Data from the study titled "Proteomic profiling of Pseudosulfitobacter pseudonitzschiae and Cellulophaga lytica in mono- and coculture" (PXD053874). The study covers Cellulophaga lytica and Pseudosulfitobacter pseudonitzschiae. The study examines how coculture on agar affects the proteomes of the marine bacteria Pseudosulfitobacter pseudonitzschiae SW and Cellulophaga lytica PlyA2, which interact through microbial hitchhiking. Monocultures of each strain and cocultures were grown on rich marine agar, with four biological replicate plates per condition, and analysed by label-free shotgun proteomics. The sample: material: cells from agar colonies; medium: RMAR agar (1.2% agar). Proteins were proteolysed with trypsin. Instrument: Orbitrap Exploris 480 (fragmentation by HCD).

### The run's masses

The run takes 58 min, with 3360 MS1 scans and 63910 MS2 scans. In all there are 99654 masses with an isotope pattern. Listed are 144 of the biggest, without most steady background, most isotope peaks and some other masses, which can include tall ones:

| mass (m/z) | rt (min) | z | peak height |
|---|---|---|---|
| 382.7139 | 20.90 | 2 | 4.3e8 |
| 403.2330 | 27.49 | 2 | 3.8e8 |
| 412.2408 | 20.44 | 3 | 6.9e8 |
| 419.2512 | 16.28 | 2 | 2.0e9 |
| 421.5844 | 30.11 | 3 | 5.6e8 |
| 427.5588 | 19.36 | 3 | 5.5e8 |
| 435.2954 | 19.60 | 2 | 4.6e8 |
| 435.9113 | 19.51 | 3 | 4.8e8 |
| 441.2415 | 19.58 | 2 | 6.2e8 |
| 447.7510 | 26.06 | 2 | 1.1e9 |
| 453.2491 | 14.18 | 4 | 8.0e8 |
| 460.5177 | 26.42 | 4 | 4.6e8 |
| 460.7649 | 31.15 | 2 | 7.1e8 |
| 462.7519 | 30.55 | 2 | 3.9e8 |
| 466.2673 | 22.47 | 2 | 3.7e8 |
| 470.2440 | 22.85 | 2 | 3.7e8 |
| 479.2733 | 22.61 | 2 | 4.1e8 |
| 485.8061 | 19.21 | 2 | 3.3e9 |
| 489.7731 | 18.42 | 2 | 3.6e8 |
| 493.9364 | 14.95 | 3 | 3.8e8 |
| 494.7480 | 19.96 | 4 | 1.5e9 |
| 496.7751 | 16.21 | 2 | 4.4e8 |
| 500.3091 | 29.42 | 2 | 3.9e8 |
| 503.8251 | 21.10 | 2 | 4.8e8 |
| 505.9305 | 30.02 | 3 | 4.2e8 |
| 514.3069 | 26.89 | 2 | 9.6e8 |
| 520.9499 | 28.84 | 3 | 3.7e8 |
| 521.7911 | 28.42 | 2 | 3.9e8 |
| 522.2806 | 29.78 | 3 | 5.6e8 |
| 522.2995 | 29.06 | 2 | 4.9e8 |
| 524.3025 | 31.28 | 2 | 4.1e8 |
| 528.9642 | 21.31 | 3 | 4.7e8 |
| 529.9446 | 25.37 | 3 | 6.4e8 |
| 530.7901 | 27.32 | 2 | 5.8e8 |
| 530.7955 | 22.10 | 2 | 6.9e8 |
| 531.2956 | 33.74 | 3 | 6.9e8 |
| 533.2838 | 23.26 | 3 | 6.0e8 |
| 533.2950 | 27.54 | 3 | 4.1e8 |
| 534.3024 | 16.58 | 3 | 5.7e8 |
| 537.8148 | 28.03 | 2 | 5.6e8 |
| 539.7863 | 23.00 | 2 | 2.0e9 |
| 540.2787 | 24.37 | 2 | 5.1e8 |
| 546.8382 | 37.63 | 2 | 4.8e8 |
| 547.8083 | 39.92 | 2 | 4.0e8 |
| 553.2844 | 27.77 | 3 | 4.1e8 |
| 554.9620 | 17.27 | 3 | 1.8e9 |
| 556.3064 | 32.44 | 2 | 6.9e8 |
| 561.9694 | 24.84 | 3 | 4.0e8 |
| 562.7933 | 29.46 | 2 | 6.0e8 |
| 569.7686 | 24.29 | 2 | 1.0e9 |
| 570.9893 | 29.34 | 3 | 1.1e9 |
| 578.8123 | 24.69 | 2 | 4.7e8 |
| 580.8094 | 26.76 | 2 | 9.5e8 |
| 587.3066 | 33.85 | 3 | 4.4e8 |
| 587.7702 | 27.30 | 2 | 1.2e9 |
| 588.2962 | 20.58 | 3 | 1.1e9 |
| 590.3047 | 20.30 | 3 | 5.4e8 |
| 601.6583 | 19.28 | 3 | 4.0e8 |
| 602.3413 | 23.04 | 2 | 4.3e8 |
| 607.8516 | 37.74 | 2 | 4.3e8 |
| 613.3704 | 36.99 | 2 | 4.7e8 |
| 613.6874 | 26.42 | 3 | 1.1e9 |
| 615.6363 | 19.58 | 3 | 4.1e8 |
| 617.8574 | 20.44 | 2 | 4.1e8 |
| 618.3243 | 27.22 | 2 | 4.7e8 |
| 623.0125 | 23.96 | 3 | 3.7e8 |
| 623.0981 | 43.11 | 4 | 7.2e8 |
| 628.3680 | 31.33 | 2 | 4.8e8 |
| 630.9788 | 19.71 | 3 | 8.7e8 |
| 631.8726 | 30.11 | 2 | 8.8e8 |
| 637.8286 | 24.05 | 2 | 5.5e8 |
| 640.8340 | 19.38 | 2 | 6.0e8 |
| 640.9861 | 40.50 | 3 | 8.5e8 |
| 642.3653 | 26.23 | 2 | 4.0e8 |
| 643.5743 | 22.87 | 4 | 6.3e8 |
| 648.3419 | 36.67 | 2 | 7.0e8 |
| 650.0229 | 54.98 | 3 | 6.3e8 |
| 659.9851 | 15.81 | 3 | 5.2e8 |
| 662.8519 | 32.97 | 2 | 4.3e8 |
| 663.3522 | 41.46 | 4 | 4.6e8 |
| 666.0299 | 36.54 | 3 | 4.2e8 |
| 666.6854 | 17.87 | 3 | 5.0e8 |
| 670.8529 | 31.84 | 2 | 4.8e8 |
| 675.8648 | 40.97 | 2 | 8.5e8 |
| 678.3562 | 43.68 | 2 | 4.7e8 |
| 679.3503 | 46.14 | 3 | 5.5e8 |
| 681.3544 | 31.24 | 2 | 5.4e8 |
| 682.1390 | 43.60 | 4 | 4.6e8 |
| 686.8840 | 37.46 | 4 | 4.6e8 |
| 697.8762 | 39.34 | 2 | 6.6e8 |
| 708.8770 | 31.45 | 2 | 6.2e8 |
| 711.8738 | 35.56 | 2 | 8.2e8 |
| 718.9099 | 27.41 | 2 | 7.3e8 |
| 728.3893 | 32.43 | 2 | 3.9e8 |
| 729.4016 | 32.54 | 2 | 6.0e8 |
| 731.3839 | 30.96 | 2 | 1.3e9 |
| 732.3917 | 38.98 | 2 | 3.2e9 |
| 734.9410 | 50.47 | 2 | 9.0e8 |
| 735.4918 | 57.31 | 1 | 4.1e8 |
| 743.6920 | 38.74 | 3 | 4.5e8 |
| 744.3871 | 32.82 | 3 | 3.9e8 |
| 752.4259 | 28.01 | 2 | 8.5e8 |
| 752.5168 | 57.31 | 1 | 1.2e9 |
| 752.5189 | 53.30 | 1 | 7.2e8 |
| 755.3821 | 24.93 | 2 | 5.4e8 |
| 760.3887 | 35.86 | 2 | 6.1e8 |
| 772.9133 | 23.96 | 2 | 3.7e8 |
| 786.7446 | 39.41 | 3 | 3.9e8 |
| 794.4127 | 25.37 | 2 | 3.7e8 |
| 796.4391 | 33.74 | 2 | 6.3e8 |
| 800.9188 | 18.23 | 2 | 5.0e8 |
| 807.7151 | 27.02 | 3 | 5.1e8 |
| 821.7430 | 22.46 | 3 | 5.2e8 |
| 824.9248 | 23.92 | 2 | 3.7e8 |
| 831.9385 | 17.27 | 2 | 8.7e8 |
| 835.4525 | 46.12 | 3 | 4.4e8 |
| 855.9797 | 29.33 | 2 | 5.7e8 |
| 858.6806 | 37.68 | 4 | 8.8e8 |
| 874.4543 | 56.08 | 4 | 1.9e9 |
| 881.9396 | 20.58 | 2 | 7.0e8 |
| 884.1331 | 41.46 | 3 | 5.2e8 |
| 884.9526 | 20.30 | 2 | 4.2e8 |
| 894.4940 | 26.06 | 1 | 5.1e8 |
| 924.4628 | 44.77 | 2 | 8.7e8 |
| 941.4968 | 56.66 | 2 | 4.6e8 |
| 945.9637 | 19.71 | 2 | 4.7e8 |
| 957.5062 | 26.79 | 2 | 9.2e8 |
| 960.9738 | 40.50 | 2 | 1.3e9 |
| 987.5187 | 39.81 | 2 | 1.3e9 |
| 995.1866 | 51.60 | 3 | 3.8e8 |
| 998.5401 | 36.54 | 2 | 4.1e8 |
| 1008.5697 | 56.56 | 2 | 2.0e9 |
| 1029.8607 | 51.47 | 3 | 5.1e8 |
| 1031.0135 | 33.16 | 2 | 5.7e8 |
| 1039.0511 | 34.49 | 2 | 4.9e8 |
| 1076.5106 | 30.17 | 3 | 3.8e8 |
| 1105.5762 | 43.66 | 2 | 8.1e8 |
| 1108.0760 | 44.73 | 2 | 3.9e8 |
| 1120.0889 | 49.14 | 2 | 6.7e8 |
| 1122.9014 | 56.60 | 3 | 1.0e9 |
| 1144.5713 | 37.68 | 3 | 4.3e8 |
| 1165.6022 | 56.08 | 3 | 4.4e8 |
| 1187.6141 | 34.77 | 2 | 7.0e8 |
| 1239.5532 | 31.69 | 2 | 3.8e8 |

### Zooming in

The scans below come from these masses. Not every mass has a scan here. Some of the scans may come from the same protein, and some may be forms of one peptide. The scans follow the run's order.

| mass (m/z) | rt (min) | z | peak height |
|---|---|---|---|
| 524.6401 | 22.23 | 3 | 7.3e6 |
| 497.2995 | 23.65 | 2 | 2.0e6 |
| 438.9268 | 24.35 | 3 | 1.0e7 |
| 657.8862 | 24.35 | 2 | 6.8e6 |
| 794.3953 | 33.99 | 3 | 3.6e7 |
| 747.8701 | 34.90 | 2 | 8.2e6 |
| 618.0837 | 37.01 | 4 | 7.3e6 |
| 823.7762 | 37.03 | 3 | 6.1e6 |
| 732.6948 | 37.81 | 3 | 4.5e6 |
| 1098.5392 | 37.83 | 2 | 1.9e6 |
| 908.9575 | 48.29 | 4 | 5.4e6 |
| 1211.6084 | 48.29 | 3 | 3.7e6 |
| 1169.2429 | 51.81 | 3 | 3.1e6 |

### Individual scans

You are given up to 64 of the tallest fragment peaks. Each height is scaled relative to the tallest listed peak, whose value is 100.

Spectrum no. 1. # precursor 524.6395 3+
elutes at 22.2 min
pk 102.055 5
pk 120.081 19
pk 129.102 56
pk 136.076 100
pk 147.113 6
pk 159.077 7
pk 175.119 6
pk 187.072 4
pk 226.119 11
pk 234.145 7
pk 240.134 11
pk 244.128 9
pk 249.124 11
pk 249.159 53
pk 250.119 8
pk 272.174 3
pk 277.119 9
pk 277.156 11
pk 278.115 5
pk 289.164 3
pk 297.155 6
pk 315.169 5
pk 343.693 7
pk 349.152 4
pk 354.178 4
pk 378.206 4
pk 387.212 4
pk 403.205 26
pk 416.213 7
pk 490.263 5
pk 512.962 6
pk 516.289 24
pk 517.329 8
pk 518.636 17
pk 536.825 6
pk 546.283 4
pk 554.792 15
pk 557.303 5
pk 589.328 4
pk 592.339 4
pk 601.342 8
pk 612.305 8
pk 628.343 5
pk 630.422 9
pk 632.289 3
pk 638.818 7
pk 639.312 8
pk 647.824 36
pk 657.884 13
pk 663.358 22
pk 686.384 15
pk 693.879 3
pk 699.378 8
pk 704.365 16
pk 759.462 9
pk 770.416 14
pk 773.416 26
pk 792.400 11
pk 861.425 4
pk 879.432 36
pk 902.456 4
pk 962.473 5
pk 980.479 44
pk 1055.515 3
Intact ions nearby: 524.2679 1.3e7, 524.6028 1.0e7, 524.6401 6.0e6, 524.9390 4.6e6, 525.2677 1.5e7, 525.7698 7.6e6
Suggested sequence: EKIEANKELGLLSK
Reliability: probable
Source protein: DNA polymerase I (polA, F0RC33)
Peak assignments:
pk 102.055 5 = a1
pk 120.081 19 = none
pk 129.102 56 = y1-H2O
pk 136.076 100 = none
pk 147.113 6 = y1
pk 159.077 7 = none
pk 175.119 6 = none
pk 187.072 4 = none
pk 226.119 11 = none
pk 234.145 7 = y2
pk 240.134 11 = b2-H2O
pk 244.128 9 = none
pk 249.124 11 = none
pk 249.159 53 = none
pk 250.119 8 = none
pk 272.174 3 = none
pk 277.119 9 = none
pk 277.156 11 = b5-H2O 2+
pk 278.115 5 = none
pk 289.164 3 = none
pk 297.155 6 = none
pk 315.169 5 = none
pk 343.693 7 = none
pk 349.152 4 = none
pk 354.178 4 = none
pk 378.206 4 = none
pk 387.212 4 = none
pk 403.205 26 = none
pk 416.213 7 = none
pk 490.263 5 = none
pk 512.962 6 = none
pk 516.289 24 = none
pk 517.329 8 = y5
pk 518.636 17 = prec-H2O 3+
pk 536.825 6 = y10 2+
pk 546.283 4 = none
pk 554.792 15 = none
pk 557.303 5 = none
pk 589.328 4 = none
pk 592.339 4 = y11-H2O 2+
pk 601.342 8 = y11 2+
pk 612.305 8 = none
pk 628.343 5 = none
pk 630.422 9 = y6
pk 632.289 3 = none
pk 638.818 7 = none
pk 639.312 8 = none
pk 647.824 36 = none
pk 657.884 13 = y12 2+
pk 663.358 22 = none
pk 686.384 15 = none
pk 693.879 3 = none
pk 699.378 8 = none
pk 704.365 16 = none
pk 759.462 9 = y7
pk 770.416 14 = none
pk 773.416 26 = none
pk 792.400 11 = none
pk 861.425 4 = none
pk 879.432 36 = none
pk 902.456 4 = none
pk 962.473 5 = none
pk 980.479 44 = none
pk 1055.515 3 = none
Likely also present: YLADKTSEFINNR (3+, m/z 524.27): y1 175.119, y2 289.164, y3 403.205, y4 516.289, y5 663.358, y6 792.400, y7 879.432, y8 980.479

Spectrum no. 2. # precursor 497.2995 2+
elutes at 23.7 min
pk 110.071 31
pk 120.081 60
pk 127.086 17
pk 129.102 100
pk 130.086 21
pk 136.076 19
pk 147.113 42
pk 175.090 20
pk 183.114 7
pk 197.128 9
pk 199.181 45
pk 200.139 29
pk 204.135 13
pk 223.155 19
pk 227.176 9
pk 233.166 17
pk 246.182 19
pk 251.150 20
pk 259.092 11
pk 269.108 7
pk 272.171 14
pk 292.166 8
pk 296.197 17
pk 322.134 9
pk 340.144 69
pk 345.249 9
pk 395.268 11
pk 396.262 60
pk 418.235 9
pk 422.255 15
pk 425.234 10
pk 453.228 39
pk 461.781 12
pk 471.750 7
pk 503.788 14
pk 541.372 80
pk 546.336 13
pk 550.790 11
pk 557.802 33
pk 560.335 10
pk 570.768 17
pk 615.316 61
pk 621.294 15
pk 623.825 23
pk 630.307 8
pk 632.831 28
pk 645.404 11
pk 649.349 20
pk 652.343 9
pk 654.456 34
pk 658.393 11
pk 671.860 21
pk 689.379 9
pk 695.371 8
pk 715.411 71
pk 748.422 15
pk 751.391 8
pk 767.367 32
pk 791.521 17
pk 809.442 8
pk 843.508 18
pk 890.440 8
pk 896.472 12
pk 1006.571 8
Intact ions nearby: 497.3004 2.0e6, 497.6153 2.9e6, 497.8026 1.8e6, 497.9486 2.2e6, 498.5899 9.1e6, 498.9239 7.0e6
Suggested sequence: AMHIPVVVK
Reliability: confident
Source protein: DNA polymerase I (polA, F0RC33)
Peak assignments:
pk 110.071 31 = H immonium
pk 120.081 60 = none
pk 127.086 17 = none
pk 129.102 100 = y1-H2O
pk 130.086 21 = y1-NH3
pk 136.076 19 = none
pk 147.113 42 = y1
pk 175.090 20 = a2
pk 183.114 7 = none
pk 197.128 9 = none
pk 199.181 45 = none
pk 200.139 29 = none
pk 204.135 13 = none
pk 223.155 19 = none
pk 227.176 9 = none
pk 233.166 17 = none
pk 246.182 19 = y2
pk 251.150 20 = none
pk 259.092 11 = none
pk 269.108 7 = none
pk 272.171 14 = none
pk 292.166 8 = none
pk 296.197 17 = int(PVV)
pk 322.134 9 = b3-H2O
pk 340.144 69 = b3
pk 345.249 9 = y3
pk 395.268 11 = int(PVVV)
pk 396.262 60 = y7 2+
pk 418.235 9 = none
pk 422.255 15 = none
pk 425.234 10 = a4
pk 453.228 39 = b4
pk 461.781 12 = y8 2+
pk 471.750 7 = none
pk 503.788 14 = none
pk 541.372 80 = y5
pk 546.336 13 = none
pk 550.790 11 = none
pk 557.802 33 = none
pk 560.335 10 = none
pk 570.768 17 = none
pk 615.316 61 = none
pk 621.294 15 = none
pk 623.825 23 = none
pk 630.307 8 = none
pk 632.831 28 = none
pk 645.404 11 = none
pk 649.349 20 = b6
pk 652.343 9 = none
pk 654.456 34 = y6
pk 658.393 11 = none
pk 671.860 21 = none
pk 689.379 9 = none
pk 695.371 8 = none
pk 715.411 71 = none
pk 748.422 15 = b7
pk 751.391 8 = none
pk 767.367 32 = none
pk 791.521 17 = y7
pk 809.442 8 = none
pk 843.508 18 = none
pk 890.440 8 = none
pk 896.472 12 = none
pk 1006.571 8 = none
Likely also present: LIEEYKGSSLVPR (3+, m/z 497.61): b2 227.176, y2 272.171, y6 658.393, y7 715.411, y8 843.508, y9 1006.571

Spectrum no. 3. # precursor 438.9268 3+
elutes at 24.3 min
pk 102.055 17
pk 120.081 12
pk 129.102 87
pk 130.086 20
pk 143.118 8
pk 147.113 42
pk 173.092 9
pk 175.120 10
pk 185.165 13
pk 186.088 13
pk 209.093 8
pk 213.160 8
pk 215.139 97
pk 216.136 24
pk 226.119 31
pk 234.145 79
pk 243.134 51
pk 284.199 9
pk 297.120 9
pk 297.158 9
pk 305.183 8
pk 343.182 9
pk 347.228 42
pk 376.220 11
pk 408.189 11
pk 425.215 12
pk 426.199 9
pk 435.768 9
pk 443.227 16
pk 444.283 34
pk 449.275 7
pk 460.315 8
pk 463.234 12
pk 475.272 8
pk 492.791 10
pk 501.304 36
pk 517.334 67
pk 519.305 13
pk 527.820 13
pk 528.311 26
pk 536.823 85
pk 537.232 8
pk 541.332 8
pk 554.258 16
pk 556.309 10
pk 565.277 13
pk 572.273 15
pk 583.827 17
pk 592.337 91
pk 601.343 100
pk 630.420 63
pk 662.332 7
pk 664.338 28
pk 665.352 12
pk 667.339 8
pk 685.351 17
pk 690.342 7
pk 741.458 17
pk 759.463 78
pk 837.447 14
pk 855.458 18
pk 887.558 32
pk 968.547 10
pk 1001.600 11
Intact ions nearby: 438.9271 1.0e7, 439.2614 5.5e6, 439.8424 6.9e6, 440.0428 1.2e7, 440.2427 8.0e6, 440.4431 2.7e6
Compared with scan 1, this peptide measures about 257.14 Da lighter. Shared peaks include scan 1's y1, y2, y5, y6, y7, y10 2+ and y11 2+.
Suggested sequence: IEANKELGLLSK
Reliability: confident
Source protein: DNA polymerase I (polA, F0RC33)
Peak assignments:
pk 102.055 17 = E immonium
pk 120.081 12 = none
pk 129.102 87 = y1-H2O
pk 130.086 20 = y1-NH3
pk 143.118 8 = none
pk 147.113 42 = y1
pk 173.092 9 = none
pk 175.120 10 = none
pk 185.165 13 = none
pk 186.088 13 = int(AN)
pk 209.093 8 = none
pk 213.160 8 = none
pk 215.139 97 = a2
pk 216.136 24 = y2-H2O
pk 226.119 31 = none
pk 234.145 79 = y2
pk 243.134 51 = b2
pk 284.199 9 = int(LGL)
pk 297.120 9 = none
pk 297.158 9 = none
pk 305.183 8 = none
pk 343.182 9 = b6 2+
pk 347.228 42 = y3
pk 376.220 11 = none
pk 408.189 11 = none
pk 425.215 12 = none
pk 426.199 9 = none
pk 435.768 9 = y8-NH3 2+
pk 443.227 16 = int(EANK)
pk 444.283 34 = y8 2+
pk 449.275 7 = none
pk 460.315 8 = y4
pk 463.234 12 = none
pk 475.272 8 = none
pk 492.791 10 = y9-NH3 2+
pk 501.304 36 = y9 2+
pk 517.334 67 = y5
pk 519.305 13 = none
pk 527.820 13 = y10-H2O 2+
pk 528.311 26 = y10-NH3 2+
pk 536.823 85 = y10 2+
pk 537.232 8 = none
pk 541.332 8 = none
pk 554.258 16 = none
pk 556.309 10 = b5
pk 565.277 13 = none
pk 572.273 15 = none
pk 583.827 17 = none
pk 592.337 91 = y11-H2O 2+
pk 601.343 100 = y11 2+
pk 630.420 63 = y6
pk 662.332 7 = none
pk 664.338 28 = none
pk 665.352 12 = none
pk 667.339 8 = b6-H2O
pk 685.351 17 = b6
pk 690.342 7 = none
pk 741.458 17 = y7-H2O
pk 759.463 78 = y7
pk 837.447 14 = b8-H2O
pk 855.458 18 = b8
pk 887.558 32 = y8
pk 968.547 10 = b9
pk 1001.600 11 = y9

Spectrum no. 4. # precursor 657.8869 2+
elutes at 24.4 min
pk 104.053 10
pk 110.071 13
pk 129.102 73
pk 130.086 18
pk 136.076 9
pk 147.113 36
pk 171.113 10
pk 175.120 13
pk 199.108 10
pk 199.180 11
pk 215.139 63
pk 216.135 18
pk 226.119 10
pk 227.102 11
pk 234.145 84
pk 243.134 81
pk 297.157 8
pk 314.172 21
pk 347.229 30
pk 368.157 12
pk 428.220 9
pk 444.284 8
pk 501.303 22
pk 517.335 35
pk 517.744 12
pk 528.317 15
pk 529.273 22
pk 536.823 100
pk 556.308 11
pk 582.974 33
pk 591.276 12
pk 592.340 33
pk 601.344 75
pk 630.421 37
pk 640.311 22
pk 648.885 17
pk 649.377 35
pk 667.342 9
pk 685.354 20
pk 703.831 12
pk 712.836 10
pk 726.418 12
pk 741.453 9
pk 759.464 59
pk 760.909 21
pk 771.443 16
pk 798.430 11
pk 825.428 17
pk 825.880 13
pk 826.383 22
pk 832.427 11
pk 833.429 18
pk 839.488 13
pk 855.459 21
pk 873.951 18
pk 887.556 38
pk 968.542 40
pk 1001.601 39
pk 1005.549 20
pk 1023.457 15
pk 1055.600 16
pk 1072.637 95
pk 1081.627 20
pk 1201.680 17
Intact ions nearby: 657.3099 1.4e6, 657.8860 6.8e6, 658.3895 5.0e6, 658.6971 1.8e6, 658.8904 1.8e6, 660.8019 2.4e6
Same neutral mass as scan 3, at another charge and at about the same time. Recurring here: scan 3's y6, y7, y8, y8 2+, y9, y9 2+, y10 2+ and y11 2+.
Suggested sequence: IEANKELGLLSK
Reliability: confident
Source protein: DNA polymerase I (polA, F0RC33)
Peak assignments:
pk 104.053 10 = none
pk 110.071 13 = none
pk 129.102 73 = y1-H2O
pk 130.086 18 = y1-NH3
pk 136.076 9 = none
pk 147.113 36 = y1
pk 171.113 10 = int(LG)
pk 175.120 13 = none
pk 199.108 10 = none
pk 199.180 11 = none
pk 215.139 63 = a2
pk 216.135 18 = y2-H2O
pk 226.119 10 = none
pk 227.102 11 = none
pk 234.145 84 = y2
pk 243.134 81 = b2
pk 297.157 8 = none
pk 314.172 21 = b3
pk 347.229 30 = y3
pk 368.157 12 = none
pk 428.220 9 = none
pk 444.284 8 = y8 2+
pk 501.303 22 = y9 2+
pk 517.335 35 = y5
pk 517.744 12 = none
pk 528.317 15 = a5
pk 529.273 22 = none
pk 536.823 100 = y10 2+
pk 556.308 11 = b5
pk 582.974 33 = none
pk 591.276 12 = none
pk 592.340 33 = y11-H2O 2+
pk 601.344 75 = y11 2+
pk 630.421 37 = y6
pk 640.311 22 = none
pk 648.885 17 = prec-H2O 2+
pk 649.377 35 = prec-NH3 2+
pk 667.342 9 = b6-H2O
pk 685.354 20 = b6
pk 703.831 12 = none
pk 712.836 10 = none
pk 726.418 12 = none
pk 741.453 9 = y7-H2O
pk 759.464 59 = y7
pk 760.909 21 = none
pk 771.443 16 = none
pk 798.430 11 = b7
pk 825.428 17 = none
pk 825.880 13 = none
pk 826.383 22 = none
pk 832.427 11 = none
pk 833.429 18 = none
pk 839.488 13 = none
pk 855.459 21 = b8
pk 873.951 18 = none
pk 887.556 38 = y8
pk 968.542 40 = b9
pk 1001.601 39 = y9
pk 1005.549 20 = none
pk 1023.457 15 = none
pk 1055.600 16 = none
pk 1072.637 95 = y10
pk 1081.627 20 = b10
pk 1201.680 17 = y11

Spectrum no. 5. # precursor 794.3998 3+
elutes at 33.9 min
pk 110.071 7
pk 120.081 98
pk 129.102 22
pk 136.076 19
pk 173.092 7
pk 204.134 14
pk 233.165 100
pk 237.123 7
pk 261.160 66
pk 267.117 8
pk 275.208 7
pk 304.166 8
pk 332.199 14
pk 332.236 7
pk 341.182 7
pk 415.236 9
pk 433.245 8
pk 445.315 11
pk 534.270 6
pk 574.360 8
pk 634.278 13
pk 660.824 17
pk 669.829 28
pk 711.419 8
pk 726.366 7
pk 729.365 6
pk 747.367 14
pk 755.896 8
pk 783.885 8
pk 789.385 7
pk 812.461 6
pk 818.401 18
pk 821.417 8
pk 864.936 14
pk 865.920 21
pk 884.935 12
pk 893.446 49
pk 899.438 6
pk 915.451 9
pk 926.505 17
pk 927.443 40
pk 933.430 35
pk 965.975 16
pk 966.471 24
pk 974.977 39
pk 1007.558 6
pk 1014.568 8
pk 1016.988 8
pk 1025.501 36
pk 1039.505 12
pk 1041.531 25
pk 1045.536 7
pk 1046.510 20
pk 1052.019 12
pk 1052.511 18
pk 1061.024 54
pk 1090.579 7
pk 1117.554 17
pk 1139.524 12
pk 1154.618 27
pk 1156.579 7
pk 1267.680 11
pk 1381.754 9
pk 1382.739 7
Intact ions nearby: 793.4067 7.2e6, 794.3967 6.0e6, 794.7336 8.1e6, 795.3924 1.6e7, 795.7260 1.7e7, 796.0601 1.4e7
Suggested sequence: FLATYGSMENLLDNTHELKGK
Reliability: confident
Source protein: DNA polymerase I (polA, F0RC33)
Peak assignments:
pk 110.071 7 = H immonium
pk 120.081 98 = F immonium
pk 129.102 22 = y1-H2O
pk 136.076 19 = Y immonium
pk 173.092 7 = int(AT)
pk 204.134 14 = y2
pk 233.165 100 = a2
pk 237.123 7 = none
pk 261.160 66 = b2
pk 267.117 8 = none
pk 275.208 7 = none
pk 304.166 8 = none
pk 332.199 14 = b3
pk 332.236 7 = y3
pk 341.182 7 = none
pk 415.236 9 = b4-H2O
pk 433.245 8 = b4
pk 445.315 11 = y4
pk 534.270 6 = none
pk 574.360 8 = y5
pk 634.278 13 = none
pk 660.824 17 = none
pk 669.829 28 = none
pk 711.419 8 = y6
pk 726.366 7 = none
pk 729.365 6 = none
pk 747.367 14 = none
pk 755.896 8 = y13 2+
pk 783.885 8 = none
pk 789.385 7 = none
pk 812.461 6 = y7
pk 818.401 18 = none
pk 821.417 8 = y14 2+
pk 864.936 14 = y15 2+
pk 865.920 21 = none
pk 884.935 12 = y16-NH3 2+
pk 893.446 49 = y16 2+
pk 899.438 6 = none
pk 915.451 9 = none
pk 926.505 17 = y8
pk 927.443 40 = none
pk 933.430 35 = none
pk 965.975 16 = y17-H2O 2+
pk 966.471 24 = y17-NH3 2+
pk 974.977 39 = y17 2+
pk 1007.558 6 = none
pk 1014.568 8 = none
pk 1016.988 8 = b18-NH3 2+
pk 1025.501 36 = b18 2+
pk 1039.505 12 = none
pk 1041.531 25 = y9
pk 1045.536 7 = none
pk 1046.510 20 = none
pk 1052.019 12 = y19-H2O 2+
pk 1052.511 18 = y19-NH3 2+
pk 1061.024 54 = y19 2+
pk 1090.579 7 = none
pk 1117.554 17 = y20 2+
pk 1139.524 12 = none
pk 1154.618 27 = y10
pk 1156.579 7 = none
pk 1267.680 11 = y11
pk 1381.754 9 = y12
pk 1382.739 7 = none
Likely also present: YMTDRFLPDKAIDALDEAGSR (3+, m/z 795.39): y6 634.278, y7 747.367, y8 818.401, b7 927.443, y9 933.430, y10 1046.510, b9 1139.524

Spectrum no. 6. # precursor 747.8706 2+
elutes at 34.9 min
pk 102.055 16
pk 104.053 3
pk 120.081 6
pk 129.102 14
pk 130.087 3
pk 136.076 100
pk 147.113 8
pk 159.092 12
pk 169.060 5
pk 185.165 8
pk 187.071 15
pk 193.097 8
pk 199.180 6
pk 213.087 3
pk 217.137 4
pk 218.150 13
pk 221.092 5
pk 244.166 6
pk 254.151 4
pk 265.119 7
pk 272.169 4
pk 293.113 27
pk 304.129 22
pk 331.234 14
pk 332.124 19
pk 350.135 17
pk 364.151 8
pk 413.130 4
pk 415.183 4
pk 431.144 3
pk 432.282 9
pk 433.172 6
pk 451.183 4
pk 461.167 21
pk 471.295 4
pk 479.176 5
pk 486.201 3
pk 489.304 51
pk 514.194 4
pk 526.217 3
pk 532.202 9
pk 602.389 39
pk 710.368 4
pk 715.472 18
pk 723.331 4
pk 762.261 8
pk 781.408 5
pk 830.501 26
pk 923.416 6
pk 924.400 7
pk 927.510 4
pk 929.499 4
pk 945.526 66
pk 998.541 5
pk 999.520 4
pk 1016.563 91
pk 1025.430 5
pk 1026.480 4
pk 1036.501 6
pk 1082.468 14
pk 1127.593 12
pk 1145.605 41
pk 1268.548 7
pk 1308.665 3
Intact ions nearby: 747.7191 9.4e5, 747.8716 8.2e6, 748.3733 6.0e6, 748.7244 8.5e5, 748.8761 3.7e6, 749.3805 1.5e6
Suggested sequence: EGYEADDIIGTLAK
Reliability: confident
Source protein: DNA polymerase I (polA, F0RC33)
Peak assignments:
pk 102.055 16 = a1
pk 104.053 3 = none
pk 120.081 6 = none
pk 129.102 14 = y1-H2O
pk 130.087 3 = y1-NH3
pk 136.076 100 = Y immonium
pk 147.113 8 = y1
pk 159.092 12 = none
pk 169.060 5 = b2-H2O
pk 185.165 8 = none
pk 187.071 15 = b2
pk 193.097 8 = int(GY-CO)
pk 199.180 6 = none
pk 213.087 3 = none
pk 217.137 4 = none
pk 218.150 13 = y2
pk 221.092 5 = int(GY)
pk 244.166 6 = none
pk 254.151 4 = none
pk 265.119 7 = int(YE-CO)
pk 272.169 4 = none
pk 293.113 27 = int(YE)
pk 304.129 22 = none
pk 331.234 14 = y3
pk 332.124 19 = b3-H2O
pk 350.135 17 = b3
pk 364.151 8 = int(YEA)
pk 413.130 4 = none
pk 415.183 4 = int(ADDI)
pk 431.144 3 = int(EADD)
pk 432.282 9 = y4
pk 433.172 6 = none
pk 451.183 4 = a4
pk 461.167 21 = b4-H2O
pk 471.295 4 = y5-H2O
pk 479.176 5 = b4
pk 486.201 3 = none
pk 489.304 51 = y5
pk 514.194 4 = none
pk 526.217 3 = none
pk 532.202 9 = b5-H2O
pk 602.389 39 = y6
pk 710.368 4 = none
pk 715.472 18 = y7
pk 723.331 4 = none
pk 762.261 8 = b7-H2O
pk 781.408 5 = none
pk 830.501 26 = y8
pk 923.416 6 = none
pk 924.400 7 = none
pk 927.510 4 = y9-H2O
pk 929.499 4 = none
pk 945.526 66 = y9
pk 998.541 5 = none
pk 999.520 4 = none
pk 1016.563 91 = y10
pk 1025.430 5 = none
pk 1026.480 4 = none
pk 1036.501 6 = none
pk 1082.468 14 = none
pk 1127.593 12 = y11-H2O
pk 1145.605 41 = y11
pk 1268.548 7 = none
pk 1308.665 3 = y12

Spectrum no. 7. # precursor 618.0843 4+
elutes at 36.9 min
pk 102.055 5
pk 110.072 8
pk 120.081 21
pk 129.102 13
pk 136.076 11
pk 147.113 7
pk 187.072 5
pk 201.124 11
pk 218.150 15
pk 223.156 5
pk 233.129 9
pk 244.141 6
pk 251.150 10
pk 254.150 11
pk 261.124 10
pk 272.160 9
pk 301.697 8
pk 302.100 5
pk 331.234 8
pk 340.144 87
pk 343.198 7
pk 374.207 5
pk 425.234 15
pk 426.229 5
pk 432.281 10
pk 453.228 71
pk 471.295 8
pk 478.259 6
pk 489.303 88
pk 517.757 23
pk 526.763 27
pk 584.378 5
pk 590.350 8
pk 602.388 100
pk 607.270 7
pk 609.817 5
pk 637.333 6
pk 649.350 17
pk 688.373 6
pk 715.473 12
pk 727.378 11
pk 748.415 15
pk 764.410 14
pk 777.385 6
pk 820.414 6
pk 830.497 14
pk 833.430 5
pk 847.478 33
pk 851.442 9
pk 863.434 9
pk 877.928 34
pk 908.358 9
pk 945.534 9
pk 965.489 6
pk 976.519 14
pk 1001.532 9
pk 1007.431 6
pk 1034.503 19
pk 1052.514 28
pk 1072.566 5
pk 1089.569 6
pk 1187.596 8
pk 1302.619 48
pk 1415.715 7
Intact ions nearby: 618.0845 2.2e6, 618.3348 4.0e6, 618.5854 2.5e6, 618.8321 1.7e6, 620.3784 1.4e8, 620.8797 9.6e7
Against scan 6, the neutral mass is about 974.58 Da heavier. The peaks in common include that scan's y2, y3, y4, y5, y6, y7, y8 and y9.
Suggested sequence: AMHIPVVVKEGYEADDIIGTLAK
Reliability: confident
Source protein: DNA polymerase I (polA, F0RC33)
Peak assignments:
pk 102.055 5 = E immonium
pk 110.072 8 = H immonium
pk 120.081 21 = none
pk 129.102 13 = y1-H2O
pk 136.076 11 = Y immonium
pk 147.113 7 = y1
pk 187.072 5 = int(EG)
pk 201.124 11 = y2-NH3
pk 218.150 15 = y2
pk 223.156 5 = int(HI-CO)
pk 233.129 9 = none
pk 244.141 6 = none
pk 251.150 10 = int(HI)
pk 254.150 11 = int(IGT-H2O)
pk 261.124 10 = none
pk 272.160 9 = int(IGT)
pk 301.697 8 = y6 2+
pk 302.100 5 = int(ADD)
pk 331.234 8 = y3
pk 340.144 87 = b3
pk 343.198 7 = int(GTLA)
pk 374.207 5 = none
pk 425.234 15 = a4
pk 426.229 5 = none
pk 432.281 10 = y4
pk 453.228 71 = b4
pk 471.295 8 = y5-H2O
pk 478.259 6 = none
pk 489.303 88 = y5
pk 517.757 23 = none
pk 526.763 27 = none
pk 584.378 5 = y6-H2O
pk 590.350 8 = none
pk 602.388 100 = y6
pk 607.270 7 = none
pk 609.817 5 = none
pk 637.333 6 = none
pk 649.350 17 = b6
pk 688.373 6 = none
pk 715.473 12 = y7
pk 727.378 11 = b13 2+
pk 748.415 15 = b7
pk 764.410 14 = none
pk 777.385 6 = none
pk 820.414 6 = b15 2+
pk 830.497 14 = y8
pk 833.430 5 = none
pk 847.478 33 = b8
pk 851.442 9 = none
pk 863.434 9 = none
pk 877.928 34 = b16 2+
pk 908.358 9 = none
pk 945.534 9 = y9
pk 965.489 6 = none
pk 976.519 14 = none
pk 1001.532 9 = none
pk 1007.431 6 = none
pk 1034.503 19 = none
pk 1052.514 28 = none
pk 1072.566 5 = none
pk 1089.569 6 = none
pk 1187.596 8 = none
pk 1302.619 48 = none
pk 1415.715 7 = none

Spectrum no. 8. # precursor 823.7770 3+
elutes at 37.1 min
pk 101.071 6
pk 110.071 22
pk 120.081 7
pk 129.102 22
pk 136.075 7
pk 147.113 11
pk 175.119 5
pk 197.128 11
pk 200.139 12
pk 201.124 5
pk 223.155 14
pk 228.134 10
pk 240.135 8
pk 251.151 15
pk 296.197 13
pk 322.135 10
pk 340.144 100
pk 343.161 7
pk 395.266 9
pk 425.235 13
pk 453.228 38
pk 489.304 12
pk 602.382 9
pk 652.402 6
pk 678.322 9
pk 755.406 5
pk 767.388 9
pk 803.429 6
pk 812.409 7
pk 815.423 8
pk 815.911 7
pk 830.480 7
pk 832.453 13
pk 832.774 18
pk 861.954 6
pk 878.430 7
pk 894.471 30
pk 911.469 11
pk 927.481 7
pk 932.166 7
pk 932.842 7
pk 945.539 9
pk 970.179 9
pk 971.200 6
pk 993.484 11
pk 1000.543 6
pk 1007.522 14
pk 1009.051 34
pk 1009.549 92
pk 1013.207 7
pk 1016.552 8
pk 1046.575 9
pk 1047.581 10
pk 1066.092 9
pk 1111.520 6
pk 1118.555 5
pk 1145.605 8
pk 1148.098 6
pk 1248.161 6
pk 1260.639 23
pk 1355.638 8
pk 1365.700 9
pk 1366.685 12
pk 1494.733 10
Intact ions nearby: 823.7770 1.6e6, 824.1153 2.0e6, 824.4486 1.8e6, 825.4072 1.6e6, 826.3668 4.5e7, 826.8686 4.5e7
Same neutral mass as scan 7, in a different charge state and at about the same time. Shared peaks include scan 7's b3, b4, y1, y5 and y6.
Suggested sequence: AMHIPVVVKEGYEADDIIGTLAK
Reliability: probable
Source protein: DNA polymerase I (polA, F0RC33)
Peak assignments:
pk 101.071 6 = none
pk 110.071 22 = H immonium
pk 120.081 7 = none
pk 129.102 22 = y1-H2O
pk 136.075 7 = Y immonium
pk 147.113 11 = y1
pk 175.119 5 = none
pk 197.128 11 = none
pk 200.139 12 = y2-H2O
pk 201.124 5 = y2-NH3
pk 223.155 14 = none
pk 228.134 10 = none
pk 240.135 8 = none
pk 251.151 15 = none
pk 296.197 13 = int(PVV)
pk 322.135 10 = b3-H2O
pk 340.144 100 = b3
pk 343.161 7 = none
pk 395.266 9 = int(PVVV)
pk 425.235 13 = a4
pk 453.228 38 = b4
pk 489.304 12 = y5
pk 602.382 9 = y6
pk 652.402 6 = int(PVVVKE)
pk 678.322 9 = none
pk 755.406 5 = none
pk 767.388 9 = none
pk 803.429 6 = none
pk 812.409 7 = none
pk 815.423 8 = none
pk 815.911 7 = none
pk 830.480 7 = none
pk 832.453 13 = none
pk 832.774 18 = none
pk 861.954 6 = none
pk 878.430 7 = none
pk 894.471 30 = none
pk 911.469 11 = none
pk 927.481 7 = none
pk 932.166 7 = none
pk 932.842 7 = none
pk 945.539 9 = none
pk 970.179 9 = none
pk 971.200 6 = none
pk 993.484 11 = none
pk 1000.543 6 = y19-NH3 2+
pk 1007.522 14 = none
pk 1009.051 34 = y19 2+
pk 1009.549 92 = none
pk 1013.207 7 = none
pk 1016.552 8 = none
pk 1046.575 9 = none
pk 1047.581 10 = none
pk 1066.092 9 = none
pk 1111.520 6 = none
pk 1118.555 5 = none
pk 1145.605 8 = y11
pk 1148.098 6 = none
pk 1248.161 6 = none
pk 1260.639 23 = none
pk 1355.638 8 = none
pk 1365.700 9 = y13
pk 1366.685 12 = none
pk 1494.733 10 = y14

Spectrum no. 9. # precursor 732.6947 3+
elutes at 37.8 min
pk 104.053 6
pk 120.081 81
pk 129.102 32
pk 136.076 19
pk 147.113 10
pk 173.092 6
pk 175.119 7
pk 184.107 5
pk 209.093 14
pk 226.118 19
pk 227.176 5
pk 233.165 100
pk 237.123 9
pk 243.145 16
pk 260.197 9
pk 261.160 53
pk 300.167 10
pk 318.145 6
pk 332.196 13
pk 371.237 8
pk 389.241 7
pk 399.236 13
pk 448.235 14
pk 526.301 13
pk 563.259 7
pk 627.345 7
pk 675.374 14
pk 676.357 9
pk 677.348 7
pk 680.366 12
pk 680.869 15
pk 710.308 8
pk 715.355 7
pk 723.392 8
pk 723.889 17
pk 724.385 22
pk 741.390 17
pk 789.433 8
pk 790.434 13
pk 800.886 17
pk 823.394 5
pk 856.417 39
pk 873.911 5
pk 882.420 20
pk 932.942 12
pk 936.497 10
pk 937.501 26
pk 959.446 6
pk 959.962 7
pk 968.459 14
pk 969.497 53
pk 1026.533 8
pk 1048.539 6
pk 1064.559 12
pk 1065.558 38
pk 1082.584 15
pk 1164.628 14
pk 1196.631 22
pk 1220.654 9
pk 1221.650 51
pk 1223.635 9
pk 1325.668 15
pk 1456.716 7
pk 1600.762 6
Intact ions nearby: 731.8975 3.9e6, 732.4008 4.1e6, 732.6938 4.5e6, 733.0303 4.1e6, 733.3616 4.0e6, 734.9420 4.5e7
Relative to scan 5, this peptide measures about 185.12 Da lighter. Recurring here: scan 5's b2 and b3. Moved by the same mass: that scan's y4 to 260.197 (y2 here), y5 to 389.241 (y3 here), y6 to 526.301 (y4 here), y7 to 627.345 (y5 here), y8 to 741.390 (y6 here).
Suggested sequence: FLATYGSMENLLDNTHELK
Reliability: confident
Source protein: DNA polymerase I (polA, F0RC33)
Peak assignments:
pk 104.053 6 = M immonium
pk 120.081 81 = F immonium
pk 129.102 32 = y1-H2O
pk 136.076 19 = Y immonium
pk 147.113 10 = y1
pk 173.092 6 = int(AT)
pk 175.119 7 = none
pk 184.107 5 = none
pk 209.093 14 = none
pk 226.118 19 = none
pk 227.176 5 = int(LL)
pk 233.165 100 = a2
pk 237.123 9 = none
pk 243.145 16 = b2-H2O
pk 260.197 9 = y2
pk 261.160 53 = b2
pk 300.167 10 = none
pk 318.145 6 = none
pk 332.196 13 = b3
pk 371.237 8 = none
pk 389.241 7 = y3
pk 399.236 13 = none
pk 448.235 14 = none
pk 526.301 13 = y4
pk 563.259 7 = none
pk 627.345 7 = y5
pk 675.374 14 = none
pk 676.357 9 = none
pk 677.348 7 = none
pk 680.366 12 = none
pk 680.869 15 = none
pk 710.308 8 = none
pk 715.355 7 = none
pk 723.392 8 = none
pk 723.889 17 = none
pk 724.385 22 = none
pk 741.390 17 = y6
pk 789.433 8 = none
pk 790.434 13 = none
pk 800.886 17 = y14 2+
pk 823.394 5 = none
pk 856.417 39 = y7
pk 873.911 5 = y15-NH3 2+
pk 882.420 20 = y15 2+
pk 932.942 12 = y16 2+
pk 936.497 10 = none
pk 937.501 26 = none
pk 959.446 6 = y17-H2O 2+
pk 959.962 7 = none
pk 968.459 14 = y17 2+
pk 969.497 53 = y8
pk 1026.533 8 = none
pk 1048.539 6 = none
pk 1064.559 12 = none
pk 1065.558 38 = y9-NH3
pk 1082.584 15 = y9
pk 1164.628 14 = none
pk 1196.631 22 = y10
pk 1220.654 9 = none
pk 1221.650 51 = none
pk 1223.635 9 = none
pk 1325.668 15 = y11
pk 1456.716 7 = y12
pk 1600.762 6 = y14

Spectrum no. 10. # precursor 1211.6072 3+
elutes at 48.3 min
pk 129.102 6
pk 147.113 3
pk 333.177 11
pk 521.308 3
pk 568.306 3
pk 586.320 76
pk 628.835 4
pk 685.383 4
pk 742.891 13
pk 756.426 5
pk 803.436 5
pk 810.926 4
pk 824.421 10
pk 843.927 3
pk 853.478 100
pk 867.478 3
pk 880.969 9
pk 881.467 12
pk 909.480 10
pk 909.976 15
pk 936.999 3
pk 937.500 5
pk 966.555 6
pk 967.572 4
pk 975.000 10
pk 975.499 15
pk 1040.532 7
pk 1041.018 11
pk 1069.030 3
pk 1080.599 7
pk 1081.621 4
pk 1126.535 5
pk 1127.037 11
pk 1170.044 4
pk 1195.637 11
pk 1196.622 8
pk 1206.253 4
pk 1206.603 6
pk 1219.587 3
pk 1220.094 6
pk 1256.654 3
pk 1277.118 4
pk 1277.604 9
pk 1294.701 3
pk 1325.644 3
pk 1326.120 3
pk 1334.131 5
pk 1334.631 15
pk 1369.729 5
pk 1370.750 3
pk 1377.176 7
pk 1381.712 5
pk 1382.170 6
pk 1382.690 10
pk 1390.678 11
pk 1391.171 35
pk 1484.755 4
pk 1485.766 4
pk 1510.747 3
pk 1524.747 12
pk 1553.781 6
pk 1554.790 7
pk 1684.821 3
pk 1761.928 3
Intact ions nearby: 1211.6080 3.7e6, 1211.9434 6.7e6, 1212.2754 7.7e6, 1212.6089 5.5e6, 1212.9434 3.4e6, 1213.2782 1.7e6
Suggested sequence: KFEIERPEQVIDYLGMMGDSVDNIPGLPGVGEK
Reliability: confident
Source protein: DNA polymerase I (polA, F0RC33)
Peak assignments:
pk 129.102 6 = y1-H2O
pk 147.113 3 = y1
pk 333.177 11 = y3
pk 521.308 3 = int(PGLPGV)
pk 568.306 3 = y6-H2O
pk 586.320 76 = y6
pk 628.835 4 = b10 2+
pk 685.383 4 = b11 2+
pk 742.891 13 = b12 2+
pk 756.426 5 = y8
pk 803.436 5 = b6
pk 810.926 4 = none
pk 824.421 10 = b13 2+
pk 843.927 3 = none
pk 853.478 100 = y9
pk 867.478 3 = none
pk 880.969 9 = b14 2+
pk 881.467 12 = b14 2+ isotope
pk 909.480 10 = b15 2+
pk 909.976 15 = b15 2+ isotope
pk 936.999 3 = none
pk 937.500 5 = none
pk 966.555 6 = y10
pk 967.572 4 = none
pk 975.000 10 = b16 2+
pk 975.499 15 = b16 2+ isotope
pk 1040.532 7 = b17 2+
pk 1041.018 11 = none
pk 1069.030 3 = b18 2+
pk 1080.599 7 = y11
pk 1081.621 4 = none
pk 1126.535 5 = b19 2+
pk 1127.037 11 = b19 2+ isotope
pk 1170.044 4 = b20 2+
pk 1195.637 11 = y12
pk 1196.622 8 = none
pk 1206.253 4 = none
pk 1206.603 6 = none
pk 1219.587 3 = b21 2+
pk 1220.094 6 = b21 2+ isotope
pk 1256.654 3 = b10
pk 1277.118 4 = b22 2+
pk 1277.604 9 = none
pk 1294.701 3 = y13
pk 1325.644 3 = none
pk 1326.120 3 = none
pk 1334.131 5 = b23 2+
pk 1334.631 15 = none
pk 1369.729 5 = b11
pk 1370.750 3 = none
pk 1377.176 7 = none
pk 1381.712 5 = y14
pk 1382.170 6 = b24-NH3 2+
pk 1382.690 10 = none
pk 1390.678 11 = b24 2+
pk 1391.171 35 = none
pk 1484.755 4 = b12
pk 1485.766 4 = b12 isotope
pk 1510.747 3 = none
pk 1524.747 12 = none
pk 1553.781 6 = y16
pk 1554.790 7 = y16 isotope
pk 1684.821 3 = y17
pk 1761.928 3 = none

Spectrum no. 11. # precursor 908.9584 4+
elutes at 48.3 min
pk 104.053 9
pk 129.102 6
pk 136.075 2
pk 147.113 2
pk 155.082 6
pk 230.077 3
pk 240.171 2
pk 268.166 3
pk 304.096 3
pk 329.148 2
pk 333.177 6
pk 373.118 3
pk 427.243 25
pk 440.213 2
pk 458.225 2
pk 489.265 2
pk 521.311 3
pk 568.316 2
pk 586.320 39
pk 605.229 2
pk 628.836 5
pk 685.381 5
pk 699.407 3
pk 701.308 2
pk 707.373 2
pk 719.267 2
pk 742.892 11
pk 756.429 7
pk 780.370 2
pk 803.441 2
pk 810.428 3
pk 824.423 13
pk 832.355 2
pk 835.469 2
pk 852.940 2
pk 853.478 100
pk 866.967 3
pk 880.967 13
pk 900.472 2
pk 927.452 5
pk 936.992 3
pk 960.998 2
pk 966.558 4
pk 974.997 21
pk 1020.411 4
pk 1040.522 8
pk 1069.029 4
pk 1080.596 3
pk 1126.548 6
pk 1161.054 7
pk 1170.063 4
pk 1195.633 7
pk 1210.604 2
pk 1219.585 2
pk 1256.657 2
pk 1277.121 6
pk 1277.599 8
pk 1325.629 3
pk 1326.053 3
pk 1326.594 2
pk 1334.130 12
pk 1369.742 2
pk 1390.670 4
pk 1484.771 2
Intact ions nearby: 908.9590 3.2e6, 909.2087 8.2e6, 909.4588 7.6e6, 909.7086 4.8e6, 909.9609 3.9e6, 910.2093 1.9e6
Same neutral mass as scan 10, at another charge and at about the same time. Recurring here: that scan's y1, y3, y6, y8, y9, y10, y11 and y12.
Suggested sequence: KFEIERPEQVIDYLGMMGDSVDNIPGLPGVGEK
Reliability: confident
Source protein: DNA polymerase I (polA, F0RC33)
Peak assignments:
pk 104.053 9 = M immonium
pk 129.102 6 = y1-H2O
pk 136.075 2 = Y immonium
pk 147.113 2 = y1
pk 155.082 6 = int(PG)
pk 230.077 3 = int(DN)
pk 240.171 2 = none
pk 268.166 3 = int(IPG)
pk 304.096 3 = int(MGD)
pk 329.148 2 = int(VDN)
pk 333.177 6 = y3
pk 373.118 3 = none
pk 427.243 25 = y9 2+
pk 440.213 2 = int(DNIP)
pk 458.225 2 = none
pk 489.265 2 = y5
pk 521.311 3 = int(PGLPGV)
pk 568.316 2 = y6-H2O
pk 586.320 39 = y6
pk 605.229 2 = none
pk 628.836 5 = b10 2+
pk 685.381 5 = b11 2+
pk 699.407 3 = y7
pk 701.308 2 = none
pk 707.373 2 = none
pk 719.267 2 = none
pk 742.892 11 = b12 2+
pk 756.429 7 = y8
pk 780.370 2 = b20 3+
pk 803.441 2 = b6
pk 810.428 3 = none
pk 824.423 13 = b13 2+
pk 832.355 2 = none
pk 835.469 2 = y9-H2O
pk 852.940 2 = none
pk 853.478 100 = y9
pk 866.967 3 = none
pk 880.967 13 = b14 2+
pk 900.472 2 = b15-H2O 2+
pk 927.452 5 = b24 3+
pk 936.992 3 = none
pk 960.998 2 = none
pk 966.558 4 = y10
pk 974.997 21 = b16 2+
pk 1020.411 4 = none
pk 1040.522 8 = b17 2+
pk 1069.029 4 = b18 2+
pk 1080.596 3 = y11
pk 1126.548 6 = b19 2+
pk 1161.054 7 = b20-H2O 2+
pk 1170.063 4 = b20 2+
pk 1195.633 7 = y12
pk 1210.604 2 = b21-H2O 2+
pk 1219.585 2 = b21 2+
pk 1256.657 2 = b10
pk 1277.121 6 = b22 2+
pk 1277.599 8 = none
pk 1325.629 3 = b23-NH3 2+
pk 1326.053 3 = none
pk 1326.594 2 = none
pk 1334.130 12 = b23 2+
pk 1369.742 2 = b11
pk 1390.670 4 = b24 2+
pk 1484.771 2 = b12

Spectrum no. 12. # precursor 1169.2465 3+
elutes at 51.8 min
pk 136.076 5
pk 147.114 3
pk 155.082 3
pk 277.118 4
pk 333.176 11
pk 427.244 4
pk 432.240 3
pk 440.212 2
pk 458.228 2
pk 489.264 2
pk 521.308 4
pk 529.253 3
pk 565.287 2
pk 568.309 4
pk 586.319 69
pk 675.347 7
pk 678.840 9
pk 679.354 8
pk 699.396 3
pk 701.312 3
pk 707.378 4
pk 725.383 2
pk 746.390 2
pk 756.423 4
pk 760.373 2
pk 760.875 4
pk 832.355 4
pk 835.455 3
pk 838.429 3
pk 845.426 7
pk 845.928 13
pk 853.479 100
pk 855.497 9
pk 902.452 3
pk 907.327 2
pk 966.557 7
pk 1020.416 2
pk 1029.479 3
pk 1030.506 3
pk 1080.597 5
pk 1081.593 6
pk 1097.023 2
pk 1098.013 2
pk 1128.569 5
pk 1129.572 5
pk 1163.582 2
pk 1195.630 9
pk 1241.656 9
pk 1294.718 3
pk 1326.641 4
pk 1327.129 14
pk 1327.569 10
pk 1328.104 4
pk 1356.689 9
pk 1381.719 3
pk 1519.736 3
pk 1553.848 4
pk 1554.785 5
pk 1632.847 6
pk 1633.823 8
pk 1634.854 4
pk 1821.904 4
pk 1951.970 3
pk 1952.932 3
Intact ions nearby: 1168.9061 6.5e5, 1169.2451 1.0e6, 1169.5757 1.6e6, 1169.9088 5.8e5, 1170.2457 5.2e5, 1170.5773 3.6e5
Suggested sequence: FEIERPEQVIDYLGMMGDSVDNIPGLPGVGEK isolated at M+1
Reliability: confident
Source protein: DNA polymerase I (polA, F0RC33)
Peak assignments:
pk 136.076 5 = Y immonium
pk 147.114 3 = y1
pk 155.082 3 = int(PG)
pk 277.118 4 = b2
pk 333.176 11 = y3
pk 427.244 4 = y9 2+
pk 432.240 3 = y4
pk 440.212 2 = int(DNIP)
pk 458.228 2 = none
pk 489.264 2 = y5
pk 521.308 4 = int(PGLPGV)
pk 529.253 3 = none
pk 565.287 2 = none
pk 568.309 4 = y6-H2O
pk 586.319 69 = y6
pk 675.347 7 = b5
pk 678.840 9 = b11 2+
pk 679.354 8 = none
pk 699.396 3 = y7
pk 701.312 3 = none
pk 707.378 4 = none
pk 725.383 2 = none
pk 746.390 2 = none
pk 756.423 4 = y8
pk 760.373 2 = b12 2+
pk 760.875 4 = b12 2+ isotope
pk 832.355 4 = none
pk 835.455 3 = y9-H2O
pk 838.429 3 = none
pk 845.426 7 = b14 2+
pk 845.928 13 = b14 2+ isotope
pk 853.479 100 = y9
pk 855.497 9 = none
pk 902.452 3 = b15-NH3 2+
pk 907.327 2 = none
pk 966.557 7 = y10
pk 1020.416 2 = none
pk 1029.479 3 = none
pk 1030.506 3 = none
pk 1080.597 5 = y11
pk 1081.593 6 = y11 isotope
pk 1097.023 2 = b19-H2O 2+
pk 1098.013 2 = none
pk 1128.569 5 = b9
pk 1129.572 5 = b9 isotope
pk 1163.582 2 = none
pk 1195.630 9 = y12
pk 1241.656 9 = b10
pk 1294.718 3 = y13
pk 1326.641 4 = b23 2+
pk 1327.129 14 = none
pk 1327.569 10 = none
pk 1328.104 4 = none
pk 1356.689 9 = b11
pk 1381.719 3 = y14
pk 1519.736 3 = b12
pk 1553.848 4 = none
pk 1554.785 5 = none
pk 1632.847 6 = b13
pk 1633.823 8 = none
pk 1634.854 4 = none
pk 1821.904 4 = none
pk 1951.970 3 = none
pk 1952.932 3 = none

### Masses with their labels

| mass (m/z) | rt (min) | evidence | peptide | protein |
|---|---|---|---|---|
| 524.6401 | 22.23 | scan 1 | EKIEANKELGLLSK | polA |
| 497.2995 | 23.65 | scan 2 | AMHIPVVVK | polA |
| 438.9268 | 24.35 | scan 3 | IEANKELGLLSK | polA |
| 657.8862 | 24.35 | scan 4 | IEANKELGLLSK | polA |
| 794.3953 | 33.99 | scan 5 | FLATYGSMENLLDNTHELKGK | polA |
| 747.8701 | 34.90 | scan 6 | EGYEADDIIGTLAK | polA |
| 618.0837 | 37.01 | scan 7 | AMHIPVVVKEGYEADDIIGTLAK | polA |
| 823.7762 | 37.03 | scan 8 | AMHIPVVVKEGYEADDIIGTLAK | polA |
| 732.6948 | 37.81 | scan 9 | FLATYGSMENLLDNTHELK | polA |
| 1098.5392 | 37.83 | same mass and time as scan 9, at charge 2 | FLATYGSMENLLDNTHELK | polA |
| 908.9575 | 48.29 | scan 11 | KFEIERPEQVIDYLGMMGDSVDNIPGLPGVGEK | polA |
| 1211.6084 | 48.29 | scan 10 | KFEIERPEQVIDYLGMMGDSVDNIPGLPGVGEK | polA |
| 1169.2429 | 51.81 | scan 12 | FEIERPEQVIDYLGMMGDSVDNIPGLPGVGEK isolated at M+1 | polA |

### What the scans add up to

- Scans 1, 2, 3, 4, 5, 6, 7, 8, 9, 10, 11 and 12: 9 peptides of DNA polymerase I (polA, F0RC33). These scans cover residues 101-123, 171-203, 208-228 and 231-244 of its 946 residues.